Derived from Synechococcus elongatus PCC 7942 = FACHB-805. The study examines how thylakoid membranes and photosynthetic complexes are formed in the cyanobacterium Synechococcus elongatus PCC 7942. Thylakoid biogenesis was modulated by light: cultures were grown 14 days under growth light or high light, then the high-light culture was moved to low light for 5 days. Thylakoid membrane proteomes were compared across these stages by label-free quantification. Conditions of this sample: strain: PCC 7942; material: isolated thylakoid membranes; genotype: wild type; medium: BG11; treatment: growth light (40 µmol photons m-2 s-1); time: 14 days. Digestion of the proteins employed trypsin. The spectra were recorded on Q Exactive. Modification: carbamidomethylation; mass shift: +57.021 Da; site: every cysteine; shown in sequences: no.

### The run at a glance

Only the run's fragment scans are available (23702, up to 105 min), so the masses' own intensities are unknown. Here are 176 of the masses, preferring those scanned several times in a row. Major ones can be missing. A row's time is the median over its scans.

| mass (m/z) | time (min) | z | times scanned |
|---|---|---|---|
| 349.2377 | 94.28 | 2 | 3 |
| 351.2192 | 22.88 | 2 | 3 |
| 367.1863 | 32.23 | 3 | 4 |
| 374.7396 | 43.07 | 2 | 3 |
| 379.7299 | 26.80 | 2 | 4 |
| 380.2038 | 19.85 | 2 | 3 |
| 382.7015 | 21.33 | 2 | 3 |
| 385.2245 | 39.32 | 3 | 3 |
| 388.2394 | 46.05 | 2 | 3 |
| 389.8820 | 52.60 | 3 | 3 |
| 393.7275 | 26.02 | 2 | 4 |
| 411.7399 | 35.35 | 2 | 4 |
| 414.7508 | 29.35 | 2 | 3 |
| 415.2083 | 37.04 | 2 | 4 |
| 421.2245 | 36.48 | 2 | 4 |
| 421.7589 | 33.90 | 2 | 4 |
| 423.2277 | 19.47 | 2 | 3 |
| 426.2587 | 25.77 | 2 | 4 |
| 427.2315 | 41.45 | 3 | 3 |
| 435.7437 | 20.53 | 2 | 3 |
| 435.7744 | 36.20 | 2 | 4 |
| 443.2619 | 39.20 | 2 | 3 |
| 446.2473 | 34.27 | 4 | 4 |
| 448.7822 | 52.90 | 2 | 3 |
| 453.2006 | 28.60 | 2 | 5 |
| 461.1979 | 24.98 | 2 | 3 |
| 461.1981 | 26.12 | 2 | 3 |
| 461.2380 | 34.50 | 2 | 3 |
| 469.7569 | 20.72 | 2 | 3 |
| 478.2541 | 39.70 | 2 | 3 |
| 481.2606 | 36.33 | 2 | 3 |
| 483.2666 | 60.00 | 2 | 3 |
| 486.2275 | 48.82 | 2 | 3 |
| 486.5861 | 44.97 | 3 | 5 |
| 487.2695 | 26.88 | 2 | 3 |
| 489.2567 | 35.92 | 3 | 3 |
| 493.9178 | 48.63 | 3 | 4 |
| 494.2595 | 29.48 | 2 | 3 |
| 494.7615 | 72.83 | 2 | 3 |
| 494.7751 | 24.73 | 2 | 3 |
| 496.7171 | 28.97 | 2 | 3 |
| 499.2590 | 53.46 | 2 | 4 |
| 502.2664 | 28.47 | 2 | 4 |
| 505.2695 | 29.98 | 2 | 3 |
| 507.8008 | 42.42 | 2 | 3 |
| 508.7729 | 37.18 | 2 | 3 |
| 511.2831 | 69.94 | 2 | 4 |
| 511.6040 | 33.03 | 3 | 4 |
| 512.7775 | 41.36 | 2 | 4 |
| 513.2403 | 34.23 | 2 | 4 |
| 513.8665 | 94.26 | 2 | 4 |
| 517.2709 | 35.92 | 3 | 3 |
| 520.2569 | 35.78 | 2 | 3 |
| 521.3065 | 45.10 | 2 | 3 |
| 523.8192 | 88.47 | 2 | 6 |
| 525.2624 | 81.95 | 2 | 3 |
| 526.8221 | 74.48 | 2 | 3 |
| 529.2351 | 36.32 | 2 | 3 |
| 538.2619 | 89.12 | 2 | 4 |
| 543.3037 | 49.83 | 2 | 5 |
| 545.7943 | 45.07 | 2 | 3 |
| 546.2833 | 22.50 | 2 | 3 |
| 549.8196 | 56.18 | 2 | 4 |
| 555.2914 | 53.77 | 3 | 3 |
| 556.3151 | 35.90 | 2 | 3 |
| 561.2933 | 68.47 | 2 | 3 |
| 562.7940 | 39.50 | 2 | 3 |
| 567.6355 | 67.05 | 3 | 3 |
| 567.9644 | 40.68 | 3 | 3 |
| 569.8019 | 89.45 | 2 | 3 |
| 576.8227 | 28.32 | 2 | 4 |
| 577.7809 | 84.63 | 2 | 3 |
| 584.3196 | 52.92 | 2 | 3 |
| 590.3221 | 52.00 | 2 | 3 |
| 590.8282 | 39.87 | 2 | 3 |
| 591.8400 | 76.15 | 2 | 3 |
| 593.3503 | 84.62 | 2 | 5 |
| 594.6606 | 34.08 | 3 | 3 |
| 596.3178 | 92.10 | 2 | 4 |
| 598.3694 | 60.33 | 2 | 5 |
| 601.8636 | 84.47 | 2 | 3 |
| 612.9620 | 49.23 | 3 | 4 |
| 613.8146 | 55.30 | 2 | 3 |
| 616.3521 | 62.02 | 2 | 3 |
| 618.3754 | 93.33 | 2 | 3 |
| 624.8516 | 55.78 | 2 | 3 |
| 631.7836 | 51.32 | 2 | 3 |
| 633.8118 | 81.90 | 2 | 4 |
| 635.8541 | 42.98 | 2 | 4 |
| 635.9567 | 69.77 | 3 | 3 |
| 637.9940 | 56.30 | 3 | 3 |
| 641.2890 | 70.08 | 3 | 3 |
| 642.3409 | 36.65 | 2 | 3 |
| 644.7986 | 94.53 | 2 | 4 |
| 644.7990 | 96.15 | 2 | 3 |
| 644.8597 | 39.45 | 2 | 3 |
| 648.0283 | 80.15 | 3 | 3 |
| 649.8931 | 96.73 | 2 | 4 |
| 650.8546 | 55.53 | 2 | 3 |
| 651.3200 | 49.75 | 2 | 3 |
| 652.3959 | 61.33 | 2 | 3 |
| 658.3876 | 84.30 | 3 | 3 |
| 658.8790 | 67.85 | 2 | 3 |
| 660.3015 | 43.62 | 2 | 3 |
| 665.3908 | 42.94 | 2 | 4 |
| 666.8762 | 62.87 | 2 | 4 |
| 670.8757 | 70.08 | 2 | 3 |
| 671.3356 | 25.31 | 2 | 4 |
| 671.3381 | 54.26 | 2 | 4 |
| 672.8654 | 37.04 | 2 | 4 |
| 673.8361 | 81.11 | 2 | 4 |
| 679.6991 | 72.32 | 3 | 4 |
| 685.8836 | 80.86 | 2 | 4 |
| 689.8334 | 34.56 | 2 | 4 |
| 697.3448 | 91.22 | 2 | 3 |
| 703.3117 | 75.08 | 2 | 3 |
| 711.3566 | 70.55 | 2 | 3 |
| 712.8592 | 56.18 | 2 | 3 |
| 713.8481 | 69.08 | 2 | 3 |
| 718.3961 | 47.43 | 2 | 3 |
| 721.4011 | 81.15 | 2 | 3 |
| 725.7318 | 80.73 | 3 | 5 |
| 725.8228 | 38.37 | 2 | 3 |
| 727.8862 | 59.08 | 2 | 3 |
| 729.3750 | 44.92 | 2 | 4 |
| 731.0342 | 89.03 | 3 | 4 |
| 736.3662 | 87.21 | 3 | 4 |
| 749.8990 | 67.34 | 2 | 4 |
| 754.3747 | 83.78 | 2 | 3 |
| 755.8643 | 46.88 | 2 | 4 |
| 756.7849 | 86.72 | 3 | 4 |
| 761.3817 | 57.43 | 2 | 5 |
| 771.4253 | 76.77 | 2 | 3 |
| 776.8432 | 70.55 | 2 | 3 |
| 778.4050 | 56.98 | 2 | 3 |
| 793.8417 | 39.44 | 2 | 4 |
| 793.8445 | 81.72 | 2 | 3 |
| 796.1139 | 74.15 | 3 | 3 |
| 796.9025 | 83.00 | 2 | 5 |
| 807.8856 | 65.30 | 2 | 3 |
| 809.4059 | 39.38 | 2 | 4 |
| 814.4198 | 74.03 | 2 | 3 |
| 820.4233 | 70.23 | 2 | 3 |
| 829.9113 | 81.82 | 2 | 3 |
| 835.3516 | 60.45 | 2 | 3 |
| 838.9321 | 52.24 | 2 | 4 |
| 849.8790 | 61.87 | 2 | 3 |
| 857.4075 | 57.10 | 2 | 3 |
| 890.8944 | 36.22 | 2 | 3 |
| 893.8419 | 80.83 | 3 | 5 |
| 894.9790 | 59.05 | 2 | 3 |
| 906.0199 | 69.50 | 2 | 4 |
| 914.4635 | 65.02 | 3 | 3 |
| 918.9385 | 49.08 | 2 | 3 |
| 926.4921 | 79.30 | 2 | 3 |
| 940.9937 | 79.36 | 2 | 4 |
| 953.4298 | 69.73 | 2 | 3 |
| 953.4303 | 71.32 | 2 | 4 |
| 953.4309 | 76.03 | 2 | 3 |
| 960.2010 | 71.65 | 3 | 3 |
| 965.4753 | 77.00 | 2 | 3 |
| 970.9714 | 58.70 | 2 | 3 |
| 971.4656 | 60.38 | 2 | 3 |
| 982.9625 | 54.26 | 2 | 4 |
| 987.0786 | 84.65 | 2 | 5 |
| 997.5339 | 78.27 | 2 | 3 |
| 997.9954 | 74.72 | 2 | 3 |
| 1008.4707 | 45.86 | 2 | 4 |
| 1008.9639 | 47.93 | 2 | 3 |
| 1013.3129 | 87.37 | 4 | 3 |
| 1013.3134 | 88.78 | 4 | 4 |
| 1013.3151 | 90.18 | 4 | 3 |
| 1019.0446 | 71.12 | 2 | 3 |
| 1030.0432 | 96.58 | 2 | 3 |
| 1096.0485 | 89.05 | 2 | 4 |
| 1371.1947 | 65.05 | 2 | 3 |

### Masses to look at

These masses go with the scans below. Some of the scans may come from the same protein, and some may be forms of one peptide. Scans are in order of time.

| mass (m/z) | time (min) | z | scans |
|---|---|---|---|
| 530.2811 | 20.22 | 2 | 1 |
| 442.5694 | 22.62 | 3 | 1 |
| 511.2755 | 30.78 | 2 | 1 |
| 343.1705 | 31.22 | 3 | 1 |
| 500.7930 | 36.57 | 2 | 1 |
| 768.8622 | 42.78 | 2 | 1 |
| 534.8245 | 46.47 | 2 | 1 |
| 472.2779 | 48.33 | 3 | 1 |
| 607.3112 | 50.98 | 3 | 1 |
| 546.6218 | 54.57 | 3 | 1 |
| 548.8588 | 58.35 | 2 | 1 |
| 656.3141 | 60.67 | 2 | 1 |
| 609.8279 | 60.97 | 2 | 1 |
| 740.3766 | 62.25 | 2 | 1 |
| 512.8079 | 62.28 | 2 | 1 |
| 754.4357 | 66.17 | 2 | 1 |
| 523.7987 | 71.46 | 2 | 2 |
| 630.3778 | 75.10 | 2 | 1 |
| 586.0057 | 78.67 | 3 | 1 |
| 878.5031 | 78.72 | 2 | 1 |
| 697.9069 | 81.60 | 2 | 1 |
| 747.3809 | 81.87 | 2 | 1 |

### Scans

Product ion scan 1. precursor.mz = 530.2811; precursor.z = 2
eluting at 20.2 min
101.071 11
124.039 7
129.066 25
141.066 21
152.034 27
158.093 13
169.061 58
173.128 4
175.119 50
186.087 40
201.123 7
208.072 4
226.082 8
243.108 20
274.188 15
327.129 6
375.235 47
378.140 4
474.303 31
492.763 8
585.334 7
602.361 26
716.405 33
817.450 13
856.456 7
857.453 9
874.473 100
Fragment assignments: 874.473: y8 | 169.061: b2-NH3 | 175.119: y1 | 375.235: y3 | 186.087: b2 | 716.405: y6 | 474.303: y4 | 602.361: y5 | 243.108: b3 | 274.188: y2 | 158.093: a2 | 817.450: y7 | 101.071: imm. Q | 857.453: y8-NH3 | 226.082: b3-NH3 | 492.763: y9-H2O 2+ | 856.456: y8-H2O | 585.334: y5-NH3 | 201.123: internal VT | 327.129: b4-NH3 | 173.128: internal VT-CO
Leading candidate: GQGTNQVTVR [99%]

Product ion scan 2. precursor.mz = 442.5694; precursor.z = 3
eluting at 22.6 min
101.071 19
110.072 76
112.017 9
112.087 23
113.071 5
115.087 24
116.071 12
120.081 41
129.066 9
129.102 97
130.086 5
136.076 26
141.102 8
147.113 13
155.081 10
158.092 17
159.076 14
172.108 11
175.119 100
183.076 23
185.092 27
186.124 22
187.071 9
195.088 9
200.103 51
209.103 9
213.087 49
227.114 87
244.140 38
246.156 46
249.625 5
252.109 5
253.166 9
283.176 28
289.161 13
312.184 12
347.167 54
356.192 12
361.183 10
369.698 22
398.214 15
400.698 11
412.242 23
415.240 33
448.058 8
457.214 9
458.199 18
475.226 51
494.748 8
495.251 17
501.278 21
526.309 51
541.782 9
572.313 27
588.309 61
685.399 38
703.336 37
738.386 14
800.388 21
Fragment assignments: 175.119: y1 | 227.114: b2-NH3 | 588.309: y5 | 347.167: y3 | 526.309: b5 | 475.226: y4 | 213.087: internal PD | 244.140: b2 | 703.336: y6 | 283.176: internal PGK | 185.092: internal PD-CO | 112.087: imm. R-NH3 | 369.698: b7 2+ | 186.124: internal GK | 800.388: y7 | 101.071: imm. Q | 458.199: y4-NH3 | 158.092: y1-NH3 | 398.214: b4 | 738.386: b7 | 312.184: b6 2+ | 400.698: y7 2+ | 361.183: b7-NH3 2+ | 155.081: internal PG | 457.214: y4-H2O | 541.782: y10 2+
Leading candidate: SRPGKPDLQGDR [99%]

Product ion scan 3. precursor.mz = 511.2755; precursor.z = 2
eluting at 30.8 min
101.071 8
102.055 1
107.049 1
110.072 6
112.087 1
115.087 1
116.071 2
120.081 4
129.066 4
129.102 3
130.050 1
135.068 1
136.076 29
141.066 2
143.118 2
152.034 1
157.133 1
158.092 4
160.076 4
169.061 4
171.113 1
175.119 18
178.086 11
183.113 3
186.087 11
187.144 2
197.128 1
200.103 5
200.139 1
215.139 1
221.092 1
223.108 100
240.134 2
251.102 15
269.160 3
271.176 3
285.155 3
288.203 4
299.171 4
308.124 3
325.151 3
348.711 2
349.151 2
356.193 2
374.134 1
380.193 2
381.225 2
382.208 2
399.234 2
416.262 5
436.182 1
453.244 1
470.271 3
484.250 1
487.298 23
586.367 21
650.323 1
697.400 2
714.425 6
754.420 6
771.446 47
Fragment assignments: 223.108: a2 | 771.446: y7 | 136.076: imm. Y | 487.298: y4 | 586.367: y5 | 175.119: y1 | 251.102: b2 | 186.087: internal GQ | 101.071: imm. Q | 754.420: y7-NH3 | 714.425: y6 | 200.103: internal AQ | 416.262: y3 | 299.171: internal QVA | 158.092: y1-NH3 | 288.203: y2 | 285.155: internal GQV | 271.176: y2-NH3 | 308.124: b3 | 470.271: y4-NH3 | 399.234: y3-NH3 | 356.193: internal GQVA | 697.400: y6-NH3 | 349.151: internal YGQ | 143.118: internal VA-CO | 171.113: internal VA | 112.087: imm. R-NH3 | 221.092: internal YG | 436.182: b4
Leading candidate: SYGQVAQIR [99%]

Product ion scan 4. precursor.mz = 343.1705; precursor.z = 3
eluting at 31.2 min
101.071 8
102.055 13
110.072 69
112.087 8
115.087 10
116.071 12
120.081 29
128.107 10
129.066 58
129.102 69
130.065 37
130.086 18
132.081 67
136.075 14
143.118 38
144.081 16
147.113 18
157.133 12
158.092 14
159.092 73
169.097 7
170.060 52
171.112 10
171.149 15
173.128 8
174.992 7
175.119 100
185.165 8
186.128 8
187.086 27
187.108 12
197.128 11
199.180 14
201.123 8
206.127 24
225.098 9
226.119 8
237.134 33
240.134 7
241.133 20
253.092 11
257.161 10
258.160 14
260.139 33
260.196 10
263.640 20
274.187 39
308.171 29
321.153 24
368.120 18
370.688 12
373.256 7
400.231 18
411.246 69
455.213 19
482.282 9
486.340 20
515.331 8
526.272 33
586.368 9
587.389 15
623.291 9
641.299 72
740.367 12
Fragment assignments: 175.119: y1 | 159.092: imm. W | 641.299: y5 | 411.246: y3 | 110.072: imm. H | 274.187: y2 | 260.139: a2 | 526.272: y4 | 237.134: internal HV | 321.153: y5 2+ | 206.127: y3 2+ | 263.640: y4 2+ | 455.213: y7-NH3 2+ | 368.120: internal DDH | 158.092: y1-NH3 | 370.688: y6 2+ | 740.367: y6 | 253.092: internal DH | 257.161: y2-NH3 | 225.098: internal DH-CO | 623.291: y5-H2O | 112.087: imm. R-NH3
Leading candidate: TWVDDHVR [99%]

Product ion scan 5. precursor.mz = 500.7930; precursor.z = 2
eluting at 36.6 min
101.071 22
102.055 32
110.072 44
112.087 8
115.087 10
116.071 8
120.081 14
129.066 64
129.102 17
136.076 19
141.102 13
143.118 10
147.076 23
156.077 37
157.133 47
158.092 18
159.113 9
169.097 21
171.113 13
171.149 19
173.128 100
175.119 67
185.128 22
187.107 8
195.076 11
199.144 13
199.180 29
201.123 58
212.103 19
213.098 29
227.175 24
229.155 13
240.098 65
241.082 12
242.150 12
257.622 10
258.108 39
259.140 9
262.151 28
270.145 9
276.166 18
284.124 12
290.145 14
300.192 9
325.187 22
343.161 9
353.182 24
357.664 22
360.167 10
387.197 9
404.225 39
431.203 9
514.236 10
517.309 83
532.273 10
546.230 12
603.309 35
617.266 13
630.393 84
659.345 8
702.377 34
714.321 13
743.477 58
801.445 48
Fragment assignments: 630.393: y5 | 517.309: y4 | 175.119: y1 | 240.098: b2-H2O | 743.477: y6 | 404.225: y3 | 258.108: b2 | 102.055: a1 | 353.182: b3-H2O | 101.071: imm. Q | 158.092: y1-NH3 | 276.166: y2 | 241.082: b2-NH3 | 387.197: y3-NH3 | 259.140: y2-NH3 | 112.087: imm. R-NH3
Leading candidate: EQILLQTR [99%]
Probably co-isolated: TVVVAIEDR (2+), giving 201.123: b2 | 290.145: y2 | 300.192: b3 | 532.273: y4 | 603.309: y5 | 702.377: y6 | 801.445: y7

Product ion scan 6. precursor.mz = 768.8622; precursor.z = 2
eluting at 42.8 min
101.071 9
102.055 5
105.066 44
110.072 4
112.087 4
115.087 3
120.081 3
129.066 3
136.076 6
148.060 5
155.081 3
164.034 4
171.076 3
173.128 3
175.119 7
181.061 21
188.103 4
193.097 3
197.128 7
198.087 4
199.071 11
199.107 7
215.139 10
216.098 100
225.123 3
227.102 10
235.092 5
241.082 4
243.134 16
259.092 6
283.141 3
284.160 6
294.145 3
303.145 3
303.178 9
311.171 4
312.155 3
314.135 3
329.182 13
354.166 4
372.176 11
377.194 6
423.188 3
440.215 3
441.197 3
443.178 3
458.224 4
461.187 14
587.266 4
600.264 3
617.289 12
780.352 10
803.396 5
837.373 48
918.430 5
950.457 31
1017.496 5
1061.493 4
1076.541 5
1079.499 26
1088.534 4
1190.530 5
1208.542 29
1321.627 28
Fragment assignments: 216.098: b2 | 837.373: y7 | 950.457: y8 | 1208.542: y10 | 1321.627: y11 | 1079.499: y9 | 243.134: internal LE | 461.187: y4 | 329.182: b3 | 617.289: y5 | 199.071: b2-NH3 | 372.176: internal LEE | 227.102: internal PE | 780.352: y6 | 215.139: internal LE-CO | 101.071: imm. Q | 199.107: internal PE-CO | 136.076: imm. Y | 377.194: internal GYR | 259.092: internal EE | 235.092: y2 | 1190.530: y10-H2O | 102.055: imm. E | 1076.541: b9 | 148.060: y1 | 458.224: b4 | 354.166: internal LEE-H2O | 198.087: b2-H2O | 112.087: imm. R-NH3 | 188.103: a2 | 1061.493: y9-H2O | 587.266: b5 | 311.171: b3-H2O | 241.082: internal EE-H2O | 440.215: b4-H2O | 312.155: b3-NH3 | 225.123: internal LE-H2O | 600.264: y5-NH3 | 441.197: b4-NH3 | 314.135: internal PES | 443.178: y4-H2O
Leading candidate: SQLEELGYRPESE [99%]

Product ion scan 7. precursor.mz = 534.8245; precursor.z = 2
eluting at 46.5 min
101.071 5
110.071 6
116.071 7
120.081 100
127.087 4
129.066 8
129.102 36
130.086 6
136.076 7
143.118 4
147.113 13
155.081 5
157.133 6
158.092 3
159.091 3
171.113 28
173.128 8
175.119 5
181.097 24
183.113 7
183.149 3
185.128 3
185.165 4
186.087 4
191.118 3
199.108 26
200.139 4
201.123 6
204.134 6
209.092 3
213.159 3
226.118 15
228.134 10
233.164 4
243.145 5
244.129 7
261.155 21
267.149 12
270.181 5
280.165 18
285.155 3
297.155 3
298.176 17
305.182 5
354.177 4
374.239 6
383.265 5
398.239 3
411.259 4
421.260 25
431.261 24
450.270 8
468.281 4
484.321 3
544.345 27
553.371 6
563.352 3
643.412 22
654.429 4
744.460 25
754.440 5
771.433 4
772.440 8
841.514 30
Fragment assignments: 129.102: y1-H2O | 841.514: y8 | 544.345: y5 | 744.460: y7 | 421.260: y8 2+ | 431.261: y4 | 643.412: y6 | 261.155: y2 | 280.165: internal VPT-H2O | 298.176: internal VPT | 147.113: y1 | 228.134: b3 | 129.066: b2 | 244.129: y2-NH3 | 130.086: y1-NH3 | 374.239: y3 | 243.145: y2-H2O | 101.071: a2 | 270.181: internal VLG | 383.265: internal VLGL | 200.139: a3 | 468.281: internal PTVLG | 411.259: internal PTVL | 285.155: internal GLN | 398.239: internal LGLN
Leading candidate: AGVPTVLGLNK [99%]

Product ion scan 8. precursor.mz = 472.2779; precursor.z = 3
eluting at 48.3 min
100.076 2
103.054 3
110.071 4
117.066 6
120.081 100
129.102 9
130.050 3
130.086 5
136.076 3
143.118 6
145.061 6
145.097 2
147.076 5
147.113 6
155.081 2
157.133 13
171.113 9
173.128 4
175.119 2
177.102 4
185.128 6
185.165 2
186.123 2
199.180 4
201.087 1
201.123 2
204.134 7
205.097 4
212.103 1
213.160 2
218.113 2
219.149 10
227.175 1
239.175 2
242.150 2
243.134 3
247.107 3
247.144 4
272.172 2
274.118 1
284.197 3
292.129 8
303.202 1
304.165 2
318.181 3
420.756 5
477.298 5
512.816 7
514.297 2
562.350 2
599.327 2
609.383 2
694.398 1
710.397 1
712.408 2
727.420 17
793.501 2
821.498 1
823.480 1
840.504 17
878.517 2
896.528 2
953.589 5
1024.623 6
Fragment assignments: 120.081: imm. F | 727.420: y7 | 840.504: y8 | 157.133: internal AL-CO | 219.149: internal FV-CO | 129.102: y1-H2O | 171.113: internal VA | 292.129: b3 | 512.816: y10 2+ | 204.134: y2 | 185.128: internal AL | 117.066: a2 | 145.061: b2 | 1024.623: y10 | 147.113: y1 | 143.118: internal VA-CO | 477.298: y9 2+ | 420.756: y8 2+ | 130.086: y1-NH3 | 953.589: y9 | 199.180: internal LI-CO | 177.102: internal GF-CO | 247.144: internal FV | 205.097: internal GF | 318.181: internal FVA | 284.197: internal VAL | 514.297: y5 | 186.123: y2-H2O | 562.350: y11 2+ | 304.165: internal GFV | 710.397: y7-NH3 | 212.103: internal PN | 227.175: internal LI | 823.480: y8-NH3 | 303.202: y3 | 274.118: b3-H2O
Leading candidate: SGFVALIGRPNVGK [99%]

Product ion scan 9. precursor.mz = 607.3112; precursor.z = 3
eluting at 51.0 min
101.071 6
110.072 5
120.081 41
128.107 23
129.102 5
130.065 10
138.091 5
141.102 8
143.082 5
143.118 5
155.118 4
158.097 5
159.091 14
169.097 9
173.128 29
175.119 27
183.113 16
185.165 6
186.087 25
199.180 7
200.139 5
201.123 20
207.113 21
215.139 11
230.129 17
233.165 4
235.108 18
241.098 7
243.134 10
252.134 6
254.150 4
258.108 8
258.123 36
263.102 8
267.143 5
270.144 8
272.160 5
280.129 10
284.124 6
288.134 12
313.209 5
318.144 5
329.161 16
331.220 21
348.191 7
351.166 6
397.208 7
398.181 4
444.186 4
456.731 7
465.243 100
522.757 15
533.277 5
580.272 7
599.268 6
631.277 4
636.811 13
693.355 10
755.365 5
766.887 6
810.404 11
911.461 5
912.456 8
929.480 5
Fragment assignments: 465.243: y8 2+ | 120.081: imm. F | 173.128: a2 | 175.119: y1 | 331.220: y2 | 207.113: internal SF-CO | 201.123: b2 | 235.108: internal SF | 183.113: b2-H2O | 522.757: y9 2+ | 636.811: y11 2+ | 810.404: y14 2+ | 693.355: y12 2+ | 169.097: internal PA | 912.456: y8-NH3 | 270.144: b3-H2O | 141.102: internal PA-CO | 348.191: internal SFL | 456.731: y8-NH3 2+ | 397.208: internal DPAI | 580.272: y10 2+ | 599.268: internal PAIDSD | 284.124: internal DPA | 766.887: y13 2+ | 929.480: y8 | 911.461: y8-H2O | 533.277: y4 | 313.209: y2-H2O | 267.143: y4 2+ | 631.277: y5-NH3
Leading candidate: VTSFLLDDPAIDSDRR [99%]

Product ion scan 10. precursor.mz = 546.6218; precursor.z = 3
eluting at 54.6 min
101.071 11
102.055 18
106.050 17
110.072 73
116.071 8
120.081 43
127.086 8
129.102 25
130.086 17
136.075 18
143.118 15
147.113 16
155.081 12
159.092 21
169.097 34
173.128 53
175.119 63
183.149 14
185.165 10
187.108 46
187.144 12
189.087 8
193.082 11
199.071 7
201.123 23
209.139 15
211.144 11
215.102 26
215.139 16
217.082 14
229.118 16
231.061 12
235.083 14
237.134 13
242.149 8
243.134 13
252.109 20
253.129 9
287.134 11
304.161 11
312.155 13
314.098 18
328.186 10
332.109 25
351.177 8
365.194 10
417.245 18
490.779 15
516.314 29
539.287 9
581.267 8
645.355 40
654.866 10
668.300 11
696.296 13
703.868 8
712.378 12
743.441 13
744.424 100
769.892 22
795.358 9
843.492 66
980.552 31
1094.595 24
Fragment assignments: 744.424: y6 | 110.072: imm. H | 843.492: y7 | 175.119: y1 | 187.108: a2 | 645.355: y5 | 980.552: y8 | 516.314: y4 | 215.102: b2 | 332.109: internal DDT | 1094.595: y9 | 201.123: internal VE-CO | 769.892: y13 2+ | 252.109: internal NH | 102.055: imm. E | 314.098: internal DDT-H2O | 417.245: y3 | 229.118: internal VE | 215.139: internal TL | 209.139: internal HV-CO | 490.779: y8 2+ | 217.082: internal DT | 243.134: internal IE | 237.134: internal HV | 712.378: y12 2+ | 231.061: internal DD | 187.144: internal TL-CO | 304.161: y2 | 287.134: y2-NH3 | 365.194: internal LNH | 328.186: internal VVE | 654.866: y11 2+ | 795.358: b7 | 539.287: y9-NH3 2+ | 703.868: y12-NH3 2+ | 351.177: internal NHV | 189.087: internal DT-CO | 199.071: internal DT-H2O
Leading candidate: VDDTLNHVVEVIER [99%]

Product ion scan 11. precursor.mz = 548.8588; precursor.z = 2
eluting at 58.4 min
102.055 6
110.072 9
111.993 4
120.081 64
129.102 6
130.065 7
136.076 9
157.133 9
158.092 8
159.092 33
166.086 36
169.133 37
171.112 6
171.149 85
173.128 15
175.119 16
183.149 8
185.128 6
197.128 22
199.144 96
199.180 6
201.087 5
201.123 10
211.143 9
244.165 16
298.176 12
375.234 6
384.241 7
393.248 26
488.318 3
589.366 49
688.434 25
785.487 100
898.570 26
Fragment assignments: 785.487: y7 | 199.144: b2 | 171.149: a2 | 589.366: y5 | 169.133: internal PV-CO | 898.570: y8 | 393.248: y7 2+ | 688.434: y6 | 197.128: internal PV | 175.119: y1 | 173.128: internal VT-CO | 298.176: internal PVT | 201.123: internal VT | 211.143: internal LP | 158.092: y1-NH3 | 183.149: internal LP-CO | 384.241: y7-H2O 2+ | 375.234: y3 | 488.318: y4
Leading candidate: VVLPVTLSLR [99%]

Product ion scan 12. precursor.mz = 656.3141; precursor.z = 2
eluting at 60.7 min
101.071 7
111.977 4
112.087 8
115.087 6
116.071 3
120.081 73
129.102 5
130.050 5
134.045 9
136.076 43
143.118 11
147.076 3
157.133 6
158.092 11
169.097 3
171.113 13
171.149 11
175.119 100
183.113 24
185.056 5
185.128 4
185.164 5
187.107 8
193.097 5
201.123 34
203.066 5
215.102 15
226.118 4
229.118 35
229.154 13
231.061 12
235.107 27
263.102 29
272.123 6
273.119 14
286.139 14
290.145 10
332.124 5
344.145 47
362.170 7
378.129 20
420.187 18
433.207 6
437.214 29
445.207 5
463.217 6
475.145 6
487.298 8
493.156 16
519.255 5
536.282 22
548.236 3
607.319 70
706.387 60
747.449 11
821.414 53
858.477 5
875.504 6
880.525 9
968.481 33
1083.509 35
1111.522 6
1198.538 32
Fragment assignments: 175.119: y1 | 120.081: imm. F | 607.319: y5 | 706.387: y6 | 821.414: y7 | 344.145: b3 | 1083.509: y9 | 229.118: b2 | 201.123: a2 | 968.481: y8 | 1198.538: y10 | 263.102: internal DF | 437.214: y3 | 235.107: internal DF-CO | 536.282: y4 | 378.129: internal DDF | 420.187: y3-NH3 | 493.156: internal DDFD | 273.119: y2-NH3 | 286.139: internal DVA | 171.113: internal VA | 231.061: internal DD | 158.092: y1-NH3 | 143.118: internal VA-CO | 290.145: y2 | 112.087: imm. R-NH3 | 362.170: internal FDV | 433.207: internal FDVA | 519.255: y4-NH3 | 203.066: internal DD-CO
Leading candidate: IDDFDVAVFDR [99%]
Probably co-isolated: VDGYQFLAQLR (2+), giving 215.102: b2 | 272.123: b3 | 487.298: y4 | 747.449: y6 | 875.504: y7

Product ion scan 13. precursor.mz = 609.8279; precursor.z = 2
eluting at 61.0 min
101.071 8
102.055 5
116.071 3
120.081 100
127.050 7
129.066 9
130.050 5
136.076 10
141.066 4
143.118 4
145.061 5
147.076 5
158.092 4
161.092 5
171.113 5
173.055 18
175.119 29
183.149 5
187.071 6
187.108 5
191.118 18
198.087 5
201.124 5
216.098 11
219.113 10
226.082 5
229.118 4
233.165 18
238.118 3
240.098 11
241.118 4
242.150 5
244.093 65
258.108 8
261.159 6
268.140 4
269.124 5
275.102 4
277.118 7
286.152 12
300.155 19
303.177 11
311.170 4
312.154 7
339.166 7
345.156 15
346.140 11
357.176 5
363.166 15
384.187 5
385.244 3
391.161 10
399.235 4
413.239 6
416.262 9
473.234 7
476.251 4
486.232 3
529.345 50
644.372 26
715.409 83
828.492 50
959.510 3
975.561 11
Fragment assignments: 120.081: imm. F | 715.409: y6 | 244.093: b3 | 529.345: y4 | 828.492: y7 | 175.119: y1 | 644.372: y5 | 300.155: internal IAD | 191.118: internal AF-CO | 173.055: b2 | 233.165: internal FI-CO | 363.166: a4 | 286.152: y2-NH3 | 303.177: y2 | 216.098: a3 | 975.561: y8 | 219.113: internal AF | 391.161: b4 | 416.262: y3 | 101.071: imm. Q | 413.239: internal IADL | 187.071: internal DA | 261.159: internal FI | 226.082: b3-H2O | 145.061: a2 | 201.124: internal DL-CO | 242.150: internal IQ | 399.235: y3-NH3 | 229.118: internal DL | 158.092: y1-NH3 | 486.232: b5-H2O
Leading candidate: GDAFIADLIQR [99%]

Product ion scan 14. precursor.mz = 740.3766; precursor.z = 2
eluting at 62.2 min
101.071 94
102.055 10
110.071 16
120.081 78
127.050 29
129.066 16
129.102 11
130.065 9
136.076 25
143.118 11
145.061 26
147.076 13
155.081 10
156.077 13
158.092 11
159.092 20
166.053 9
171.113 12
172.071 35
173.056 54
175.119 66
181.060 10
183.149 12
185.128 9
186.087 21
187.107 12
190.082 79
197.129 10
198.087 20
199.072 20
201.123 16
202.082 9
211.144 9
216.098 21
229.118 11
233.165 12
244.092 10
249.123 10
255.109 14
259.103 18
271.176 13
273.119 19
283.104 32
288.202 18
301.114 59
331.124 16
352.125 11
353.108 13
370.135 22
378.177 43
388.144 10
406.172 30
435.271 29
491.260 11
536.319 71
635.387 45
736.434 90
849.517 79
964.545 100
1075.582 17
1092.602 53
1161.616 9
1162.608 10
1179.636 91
Fragment assignments: 964.545: y8 | 101.071: imm. Q | 1179.636: y10 | 736.434: y6 | 849.517: y7 | 120.081: imm. F | 536.319: y4 | 175.119: y1 | 301.114: b3 | 173.056: b2 | 1092.602: y9 | 635.387: y5 | 283.104: b3-H2O | 435.271: y3 | 145.061: a2 | 370.135: b4-H2O | 216.098: internal QS | 186.087: internal GQ | 198.087: internal QS-H2O | 273.119: a3 | 288.202: y2 | 1075.582: y9-NH3 | 201.123: internal TV | 331.124: internal SQD | 271.176: y2-NH3 | 158.092: y1-NH3 | 229.118: internal DL | 244.092: internal QD | 249.123: internal TF | 388.144: b4 | 1162.608: y10-NH3 | 1161.616: y10-H2O
Leading candidate: N[Deamidated]GQSQDLTVTFLR [95%]

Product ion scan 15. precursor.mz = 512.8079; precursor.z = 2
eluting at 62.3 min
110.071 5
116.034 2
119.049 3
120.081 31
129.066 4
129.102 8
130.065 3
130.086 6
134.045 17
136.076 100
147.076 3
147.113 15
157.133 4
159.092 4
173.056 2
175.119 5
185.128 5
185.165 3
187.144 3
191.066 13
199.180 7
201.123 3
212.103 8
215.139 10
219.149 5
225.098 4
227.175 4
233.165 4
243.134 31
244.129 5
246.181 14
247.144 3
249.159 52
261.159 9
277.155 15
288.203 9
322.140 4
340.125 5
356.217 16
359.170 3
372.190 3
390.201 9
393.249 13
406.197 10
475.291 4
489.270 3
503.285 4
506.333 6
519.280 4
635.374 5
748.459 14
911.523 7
Fragment assignments: 136.076: imm. Y | 249.159: a2 | 120.081: imm. F | 243.134: internal LE | 356.217: internal LEL | 277.155: b2 | 147.113: y1 | 246.181: y2 | 748.459: y6 | 393.249: y3 | 406.197: internal YLE | 215.139: internal LE-CO | 261.159: internal LF | 390.201: internal ELF | 129.102: y1-H2O | 911.523: y7 | 506.333: y4 | 130.086: y1-NH3 | 635.374: y5 | 219.149: internal FV-CO | 233.165: internal LF-CO | 519.280: b4 | 503.285: internal LELF | 247.144: internal FV | 372.190: internal ELF-H2O | 489.270: internal ELFV
Leading candidate: IYLELFVK [99%]

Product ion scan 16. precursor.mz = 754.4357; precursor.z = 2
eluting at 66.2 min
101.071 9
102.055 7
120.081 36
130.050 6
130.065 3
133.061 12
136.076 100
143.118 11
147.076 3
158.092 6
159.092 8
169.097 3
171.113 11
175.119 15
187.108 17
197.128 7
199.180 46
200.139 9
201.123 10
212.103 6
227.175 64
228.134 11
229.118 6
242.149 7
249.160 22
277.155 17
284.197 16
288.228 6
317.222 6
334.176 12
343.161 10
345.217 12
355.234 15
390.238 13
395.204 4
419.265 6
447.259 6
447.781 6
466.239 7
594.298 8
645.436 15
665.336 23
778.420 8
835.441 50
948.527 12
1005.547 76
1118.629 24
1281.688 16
Fragment assignments: 136.076: imm. Y | 1005.547: y10 | 227.175: b2 | 835.441: y8 | 199.180: a2 | 1118.629: y11 | 665.336: y6 | 249.160: internal LY-CO | 277.155: internal LY | 284.197: internal LGL | 1281.688: y12 | 175.119: y1 | 355.234: internal LGLA | 390.238: b3 | 948.527: y9 | 334.176: internal YLG | 143.118: internal LG-CO | 228.134: internal GLG | 171.113: internal LG | 101.071: imm. Q | 778.420: y7 | 594.298: y5 | 466.239: y4 | 242.149: internal GLA | 447.259: internal LYLG | 158.092: y1-NH3 | 395.204: y3
Leading candidate: LLYLGLGLAQAGYR [99%]

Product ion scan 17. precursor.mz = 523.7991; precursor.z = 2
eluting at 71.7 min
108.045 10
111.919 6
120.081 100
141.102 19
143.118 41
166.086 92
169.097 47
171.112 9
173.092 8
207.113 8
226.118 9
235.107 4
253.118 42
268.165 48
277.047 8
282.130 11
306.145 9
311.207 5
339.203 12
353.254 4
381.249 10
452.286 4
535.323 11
Fragment assignments: none
Leading candidate: unassigned

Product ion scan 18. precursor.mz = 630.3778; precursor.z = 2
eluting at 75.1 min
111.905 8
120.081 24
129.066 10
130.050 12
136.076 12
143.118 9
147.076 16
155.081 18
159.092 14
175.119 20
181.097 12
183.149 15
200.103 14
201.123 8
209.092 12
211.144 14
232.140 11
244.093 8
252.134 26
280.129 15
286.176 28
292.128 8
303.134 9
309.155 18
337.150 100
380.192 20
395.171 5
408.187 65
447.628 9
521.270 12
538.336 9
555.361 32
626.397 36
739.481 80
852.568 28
Fragment assignments: 337.150: b4 | 739.481: y7 | 408.187: b5 | 626.397: y6 | 555.361: y5 | 852.568: y8 | 252.134: a3 | 175.119: y1 | 380.192: a5 | 309.155: a4 | 183.149: internal PI-CO | 280.129: b3 | 200.103: internal AGA | 211.144: internal PI | 181.097: a2 | 209.092: b2 | 521.270: b6 | 232.140: y2 | 129.066: internal AG | 538.336: y5-NH3
Leading candidate: [Gln->pyro-Glu]-QPAGAILAPIIGR [99%]

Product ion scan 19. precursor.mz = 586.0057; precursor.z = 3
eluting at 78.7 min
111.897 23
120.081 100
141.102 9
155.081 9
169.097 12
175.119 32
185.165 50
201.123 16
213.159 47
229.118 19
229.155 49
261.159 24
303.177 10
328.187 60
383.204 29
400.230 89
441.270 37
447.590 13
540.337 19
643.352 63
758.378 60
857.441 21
Fragment assignments: 120.081: imm. F | 400.230: y4 | 643.352: y7 | 328.187: b3 | 758.378: y8 | 185.165: a2 | 213.159: b2 | 441.270: b4 | 175.119: y1 | 383.204: y4-NH3 | 261.159: internal LF | 857.441: y9 | 540.337: b5 | 229.118: internal DL | 201.123: internal DL-CO | 169.097: internal PA | 303.177: y3 | 141.102: internal PA-CO
Leading candidate: IVDLVLFVVDGSVPAGR [99%]

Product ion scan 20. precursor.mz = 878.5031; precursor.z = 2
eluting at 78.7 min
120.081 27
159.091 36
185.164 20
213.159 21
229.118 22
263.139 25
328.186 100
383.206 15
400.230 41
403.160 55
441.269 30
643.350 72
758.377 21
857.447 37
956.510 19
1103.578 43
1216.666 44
Same neutral mass as scan 19, at another charge and at about the same time. Shared peaks include scan 19's b2, b3, b4, y4, y7, y8 and y9.
Fragment assignments: 328.186: b3 | 643.350: y7 | 1216.666: y12 | 1103.578: y11 | 400.230: y4 | 857.447: y9 | 441.269: b4 | 120.081: imm. F | 229.118: internal DL | 758.377: y8 | 213.159: b2 | 185.164: a2 | 956.510: y10 | 383.206: y4-NH3
Leading candidate: IVDLVLFVVDGSVPAGR [99%]

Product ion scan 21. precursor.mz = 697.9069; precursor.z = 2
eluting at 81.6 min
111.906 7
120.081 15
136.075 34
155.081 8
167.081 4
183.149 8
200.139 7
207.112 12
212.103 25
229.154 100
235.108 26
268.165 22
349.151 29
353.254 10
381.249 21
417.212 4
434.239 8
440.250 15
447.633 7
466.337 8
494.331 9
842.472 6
Fragment assignments: 229.154: y2 | 136.075: imm. Y | 349.151: b3 | 235.108: b2 | 212.103: internal PN | 268.165: internal LPG | 381.249: internal LPGL | 440.250: y4 | 207.112: a2 | 494.331: internal PGLLL | 155.081: internal PG | 842.472: b8
Leading candidate: YANLPGLLLPNPI [90%]

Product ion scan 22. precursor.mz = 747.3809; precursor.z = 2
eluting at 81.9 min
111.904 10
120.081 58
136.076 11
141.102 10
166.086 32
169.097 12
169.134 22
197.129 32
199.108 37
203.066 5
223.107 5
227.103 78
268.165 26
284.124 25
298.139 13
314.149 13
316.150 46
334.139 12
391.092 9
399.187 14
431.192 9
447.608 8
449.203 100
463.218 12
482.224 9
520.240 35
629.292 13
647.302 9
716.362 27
Fragment assignments: 449.203: y4 | 227.103: internal PE | 120.081: imm. F | 316.150: b3 | 199.108: internal PE-CO | 520.240: y5 | 197.129: internal PV | 166.086: y1 | 716.362: y7 | 268.165: internal PVA | 284.124: internal PEG | 169.134: internal PV-CO | 298.139: b3-H2O | 169.097: internal AP | 463.218: b4 | 334.139: y3-H2O | 141.102: internal AP-CO | 431.192: y4-H2O | 647.302: b6-H2O | 223.107: y2 | 203.066: b2
Leading candidate: SDLFTTIPVAPEGF [99%]

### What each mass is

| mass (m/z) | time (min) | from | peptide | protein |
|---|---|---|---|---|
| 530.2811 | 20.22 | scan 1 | GQGTNQVTVR | Cell shape-determining protein MreC (Q31RI8) |
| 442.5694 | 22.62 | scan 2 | SRPGKPDLQGDR | Uncharacterized protein SED0012 (Q8KPU6) |
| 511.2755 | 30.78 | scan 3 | SYGQVAQIR | Gluconokinase (Q31RY9) |
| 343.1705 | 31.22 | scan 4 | TWVDDHVR | Gluconokinase (Q31RY9) |
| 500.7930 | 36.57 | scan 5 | EQILLQTR | era |
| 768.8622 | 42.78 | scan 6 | SQLEELGYRPESE | era |
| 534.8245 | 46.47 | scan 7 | AGVPTVLGLNK | era |
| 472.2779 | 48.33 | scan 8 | SGFVALIGRPNVGK | era |
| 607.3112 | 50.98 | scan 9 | VTSFLLDDPAIDSDRR | Gluconokinase (Q31RY9) |
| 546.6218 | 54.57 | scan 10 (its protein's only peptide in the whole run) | VDDTLNHVVEVIER | histidine kinase (Q8KPT8) (rests on one peptide) |
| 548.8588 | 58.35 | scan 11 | VVLPVTLSLR | Uncharacterized protein SED0012 (Q8KPU6) |
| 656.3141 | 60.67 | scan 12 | IDDFDVAVFDR | Uncharacterized protein SED0012 (Q8KPU6) |
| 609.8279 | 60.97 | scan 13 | GDAFIADLIQR | era |
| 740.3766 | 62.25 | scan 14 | N[Deamidated]GQSQDLTVTFLR | Uncharacterized protein SED0012 (Q8KPU6) |
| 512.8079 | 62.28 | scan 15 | IYLELFVK | era |
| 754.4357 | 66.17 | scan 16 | LLYLGLGLAQAGYR | Gluconokinase (Q31RY9) |
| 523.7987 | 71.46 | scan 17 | not assigned | - |
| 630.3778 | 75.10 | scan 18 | [Gln->pyro-Glu]-QPAGAILAPIIGR | Cell shape-determining protein MreC (Q31RI8) |
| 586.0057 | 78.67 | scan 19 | IVDLVLFVVDGSVPAGR | era |
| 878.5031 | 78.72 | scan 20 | IVDLVLFVVDGSVPAGR | era |
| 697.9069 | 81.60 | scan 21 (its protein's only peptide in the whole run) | YANLPGLLLPNPI | Lipopolysaccharide biosynthesis proteins LPS (Q31QV9) (rests on one peptide) |
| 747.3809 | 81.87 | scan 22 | SDLFTTIPVAPEGF | era |

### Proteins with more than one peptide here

- Scans 1 and 18: 2 peptides of Cell shape-determining protein MreC (Synpcc7942_0299, Q31RI8). These scans cover residues 89-101 and 171-180 of its 249 residues.
- Scans 2, 11, 12 and 14: 4 peptides of Uncharacterized protein SED0012 (SED0012, Q8KPU6). These scans cover residues 112-146 and 153-163 of its 163 residues.
- Scans 3, 4, 9 and 16: 4 peptides of Gluconokinase (Synpcc7942_0148, Q31RY9). These scans cover residues 148-164, 304-319 and 407-420 of its 514 residues.
- Scans 5, 6, 7, 8, 13, 15, 19, 20 and 22: 8 peptides of GTPase Era (era, Q31RX7). These scans cover residues 2-15, 17-30, 96-134, 210-217, 282-289 and 299-311 of its 311 residues.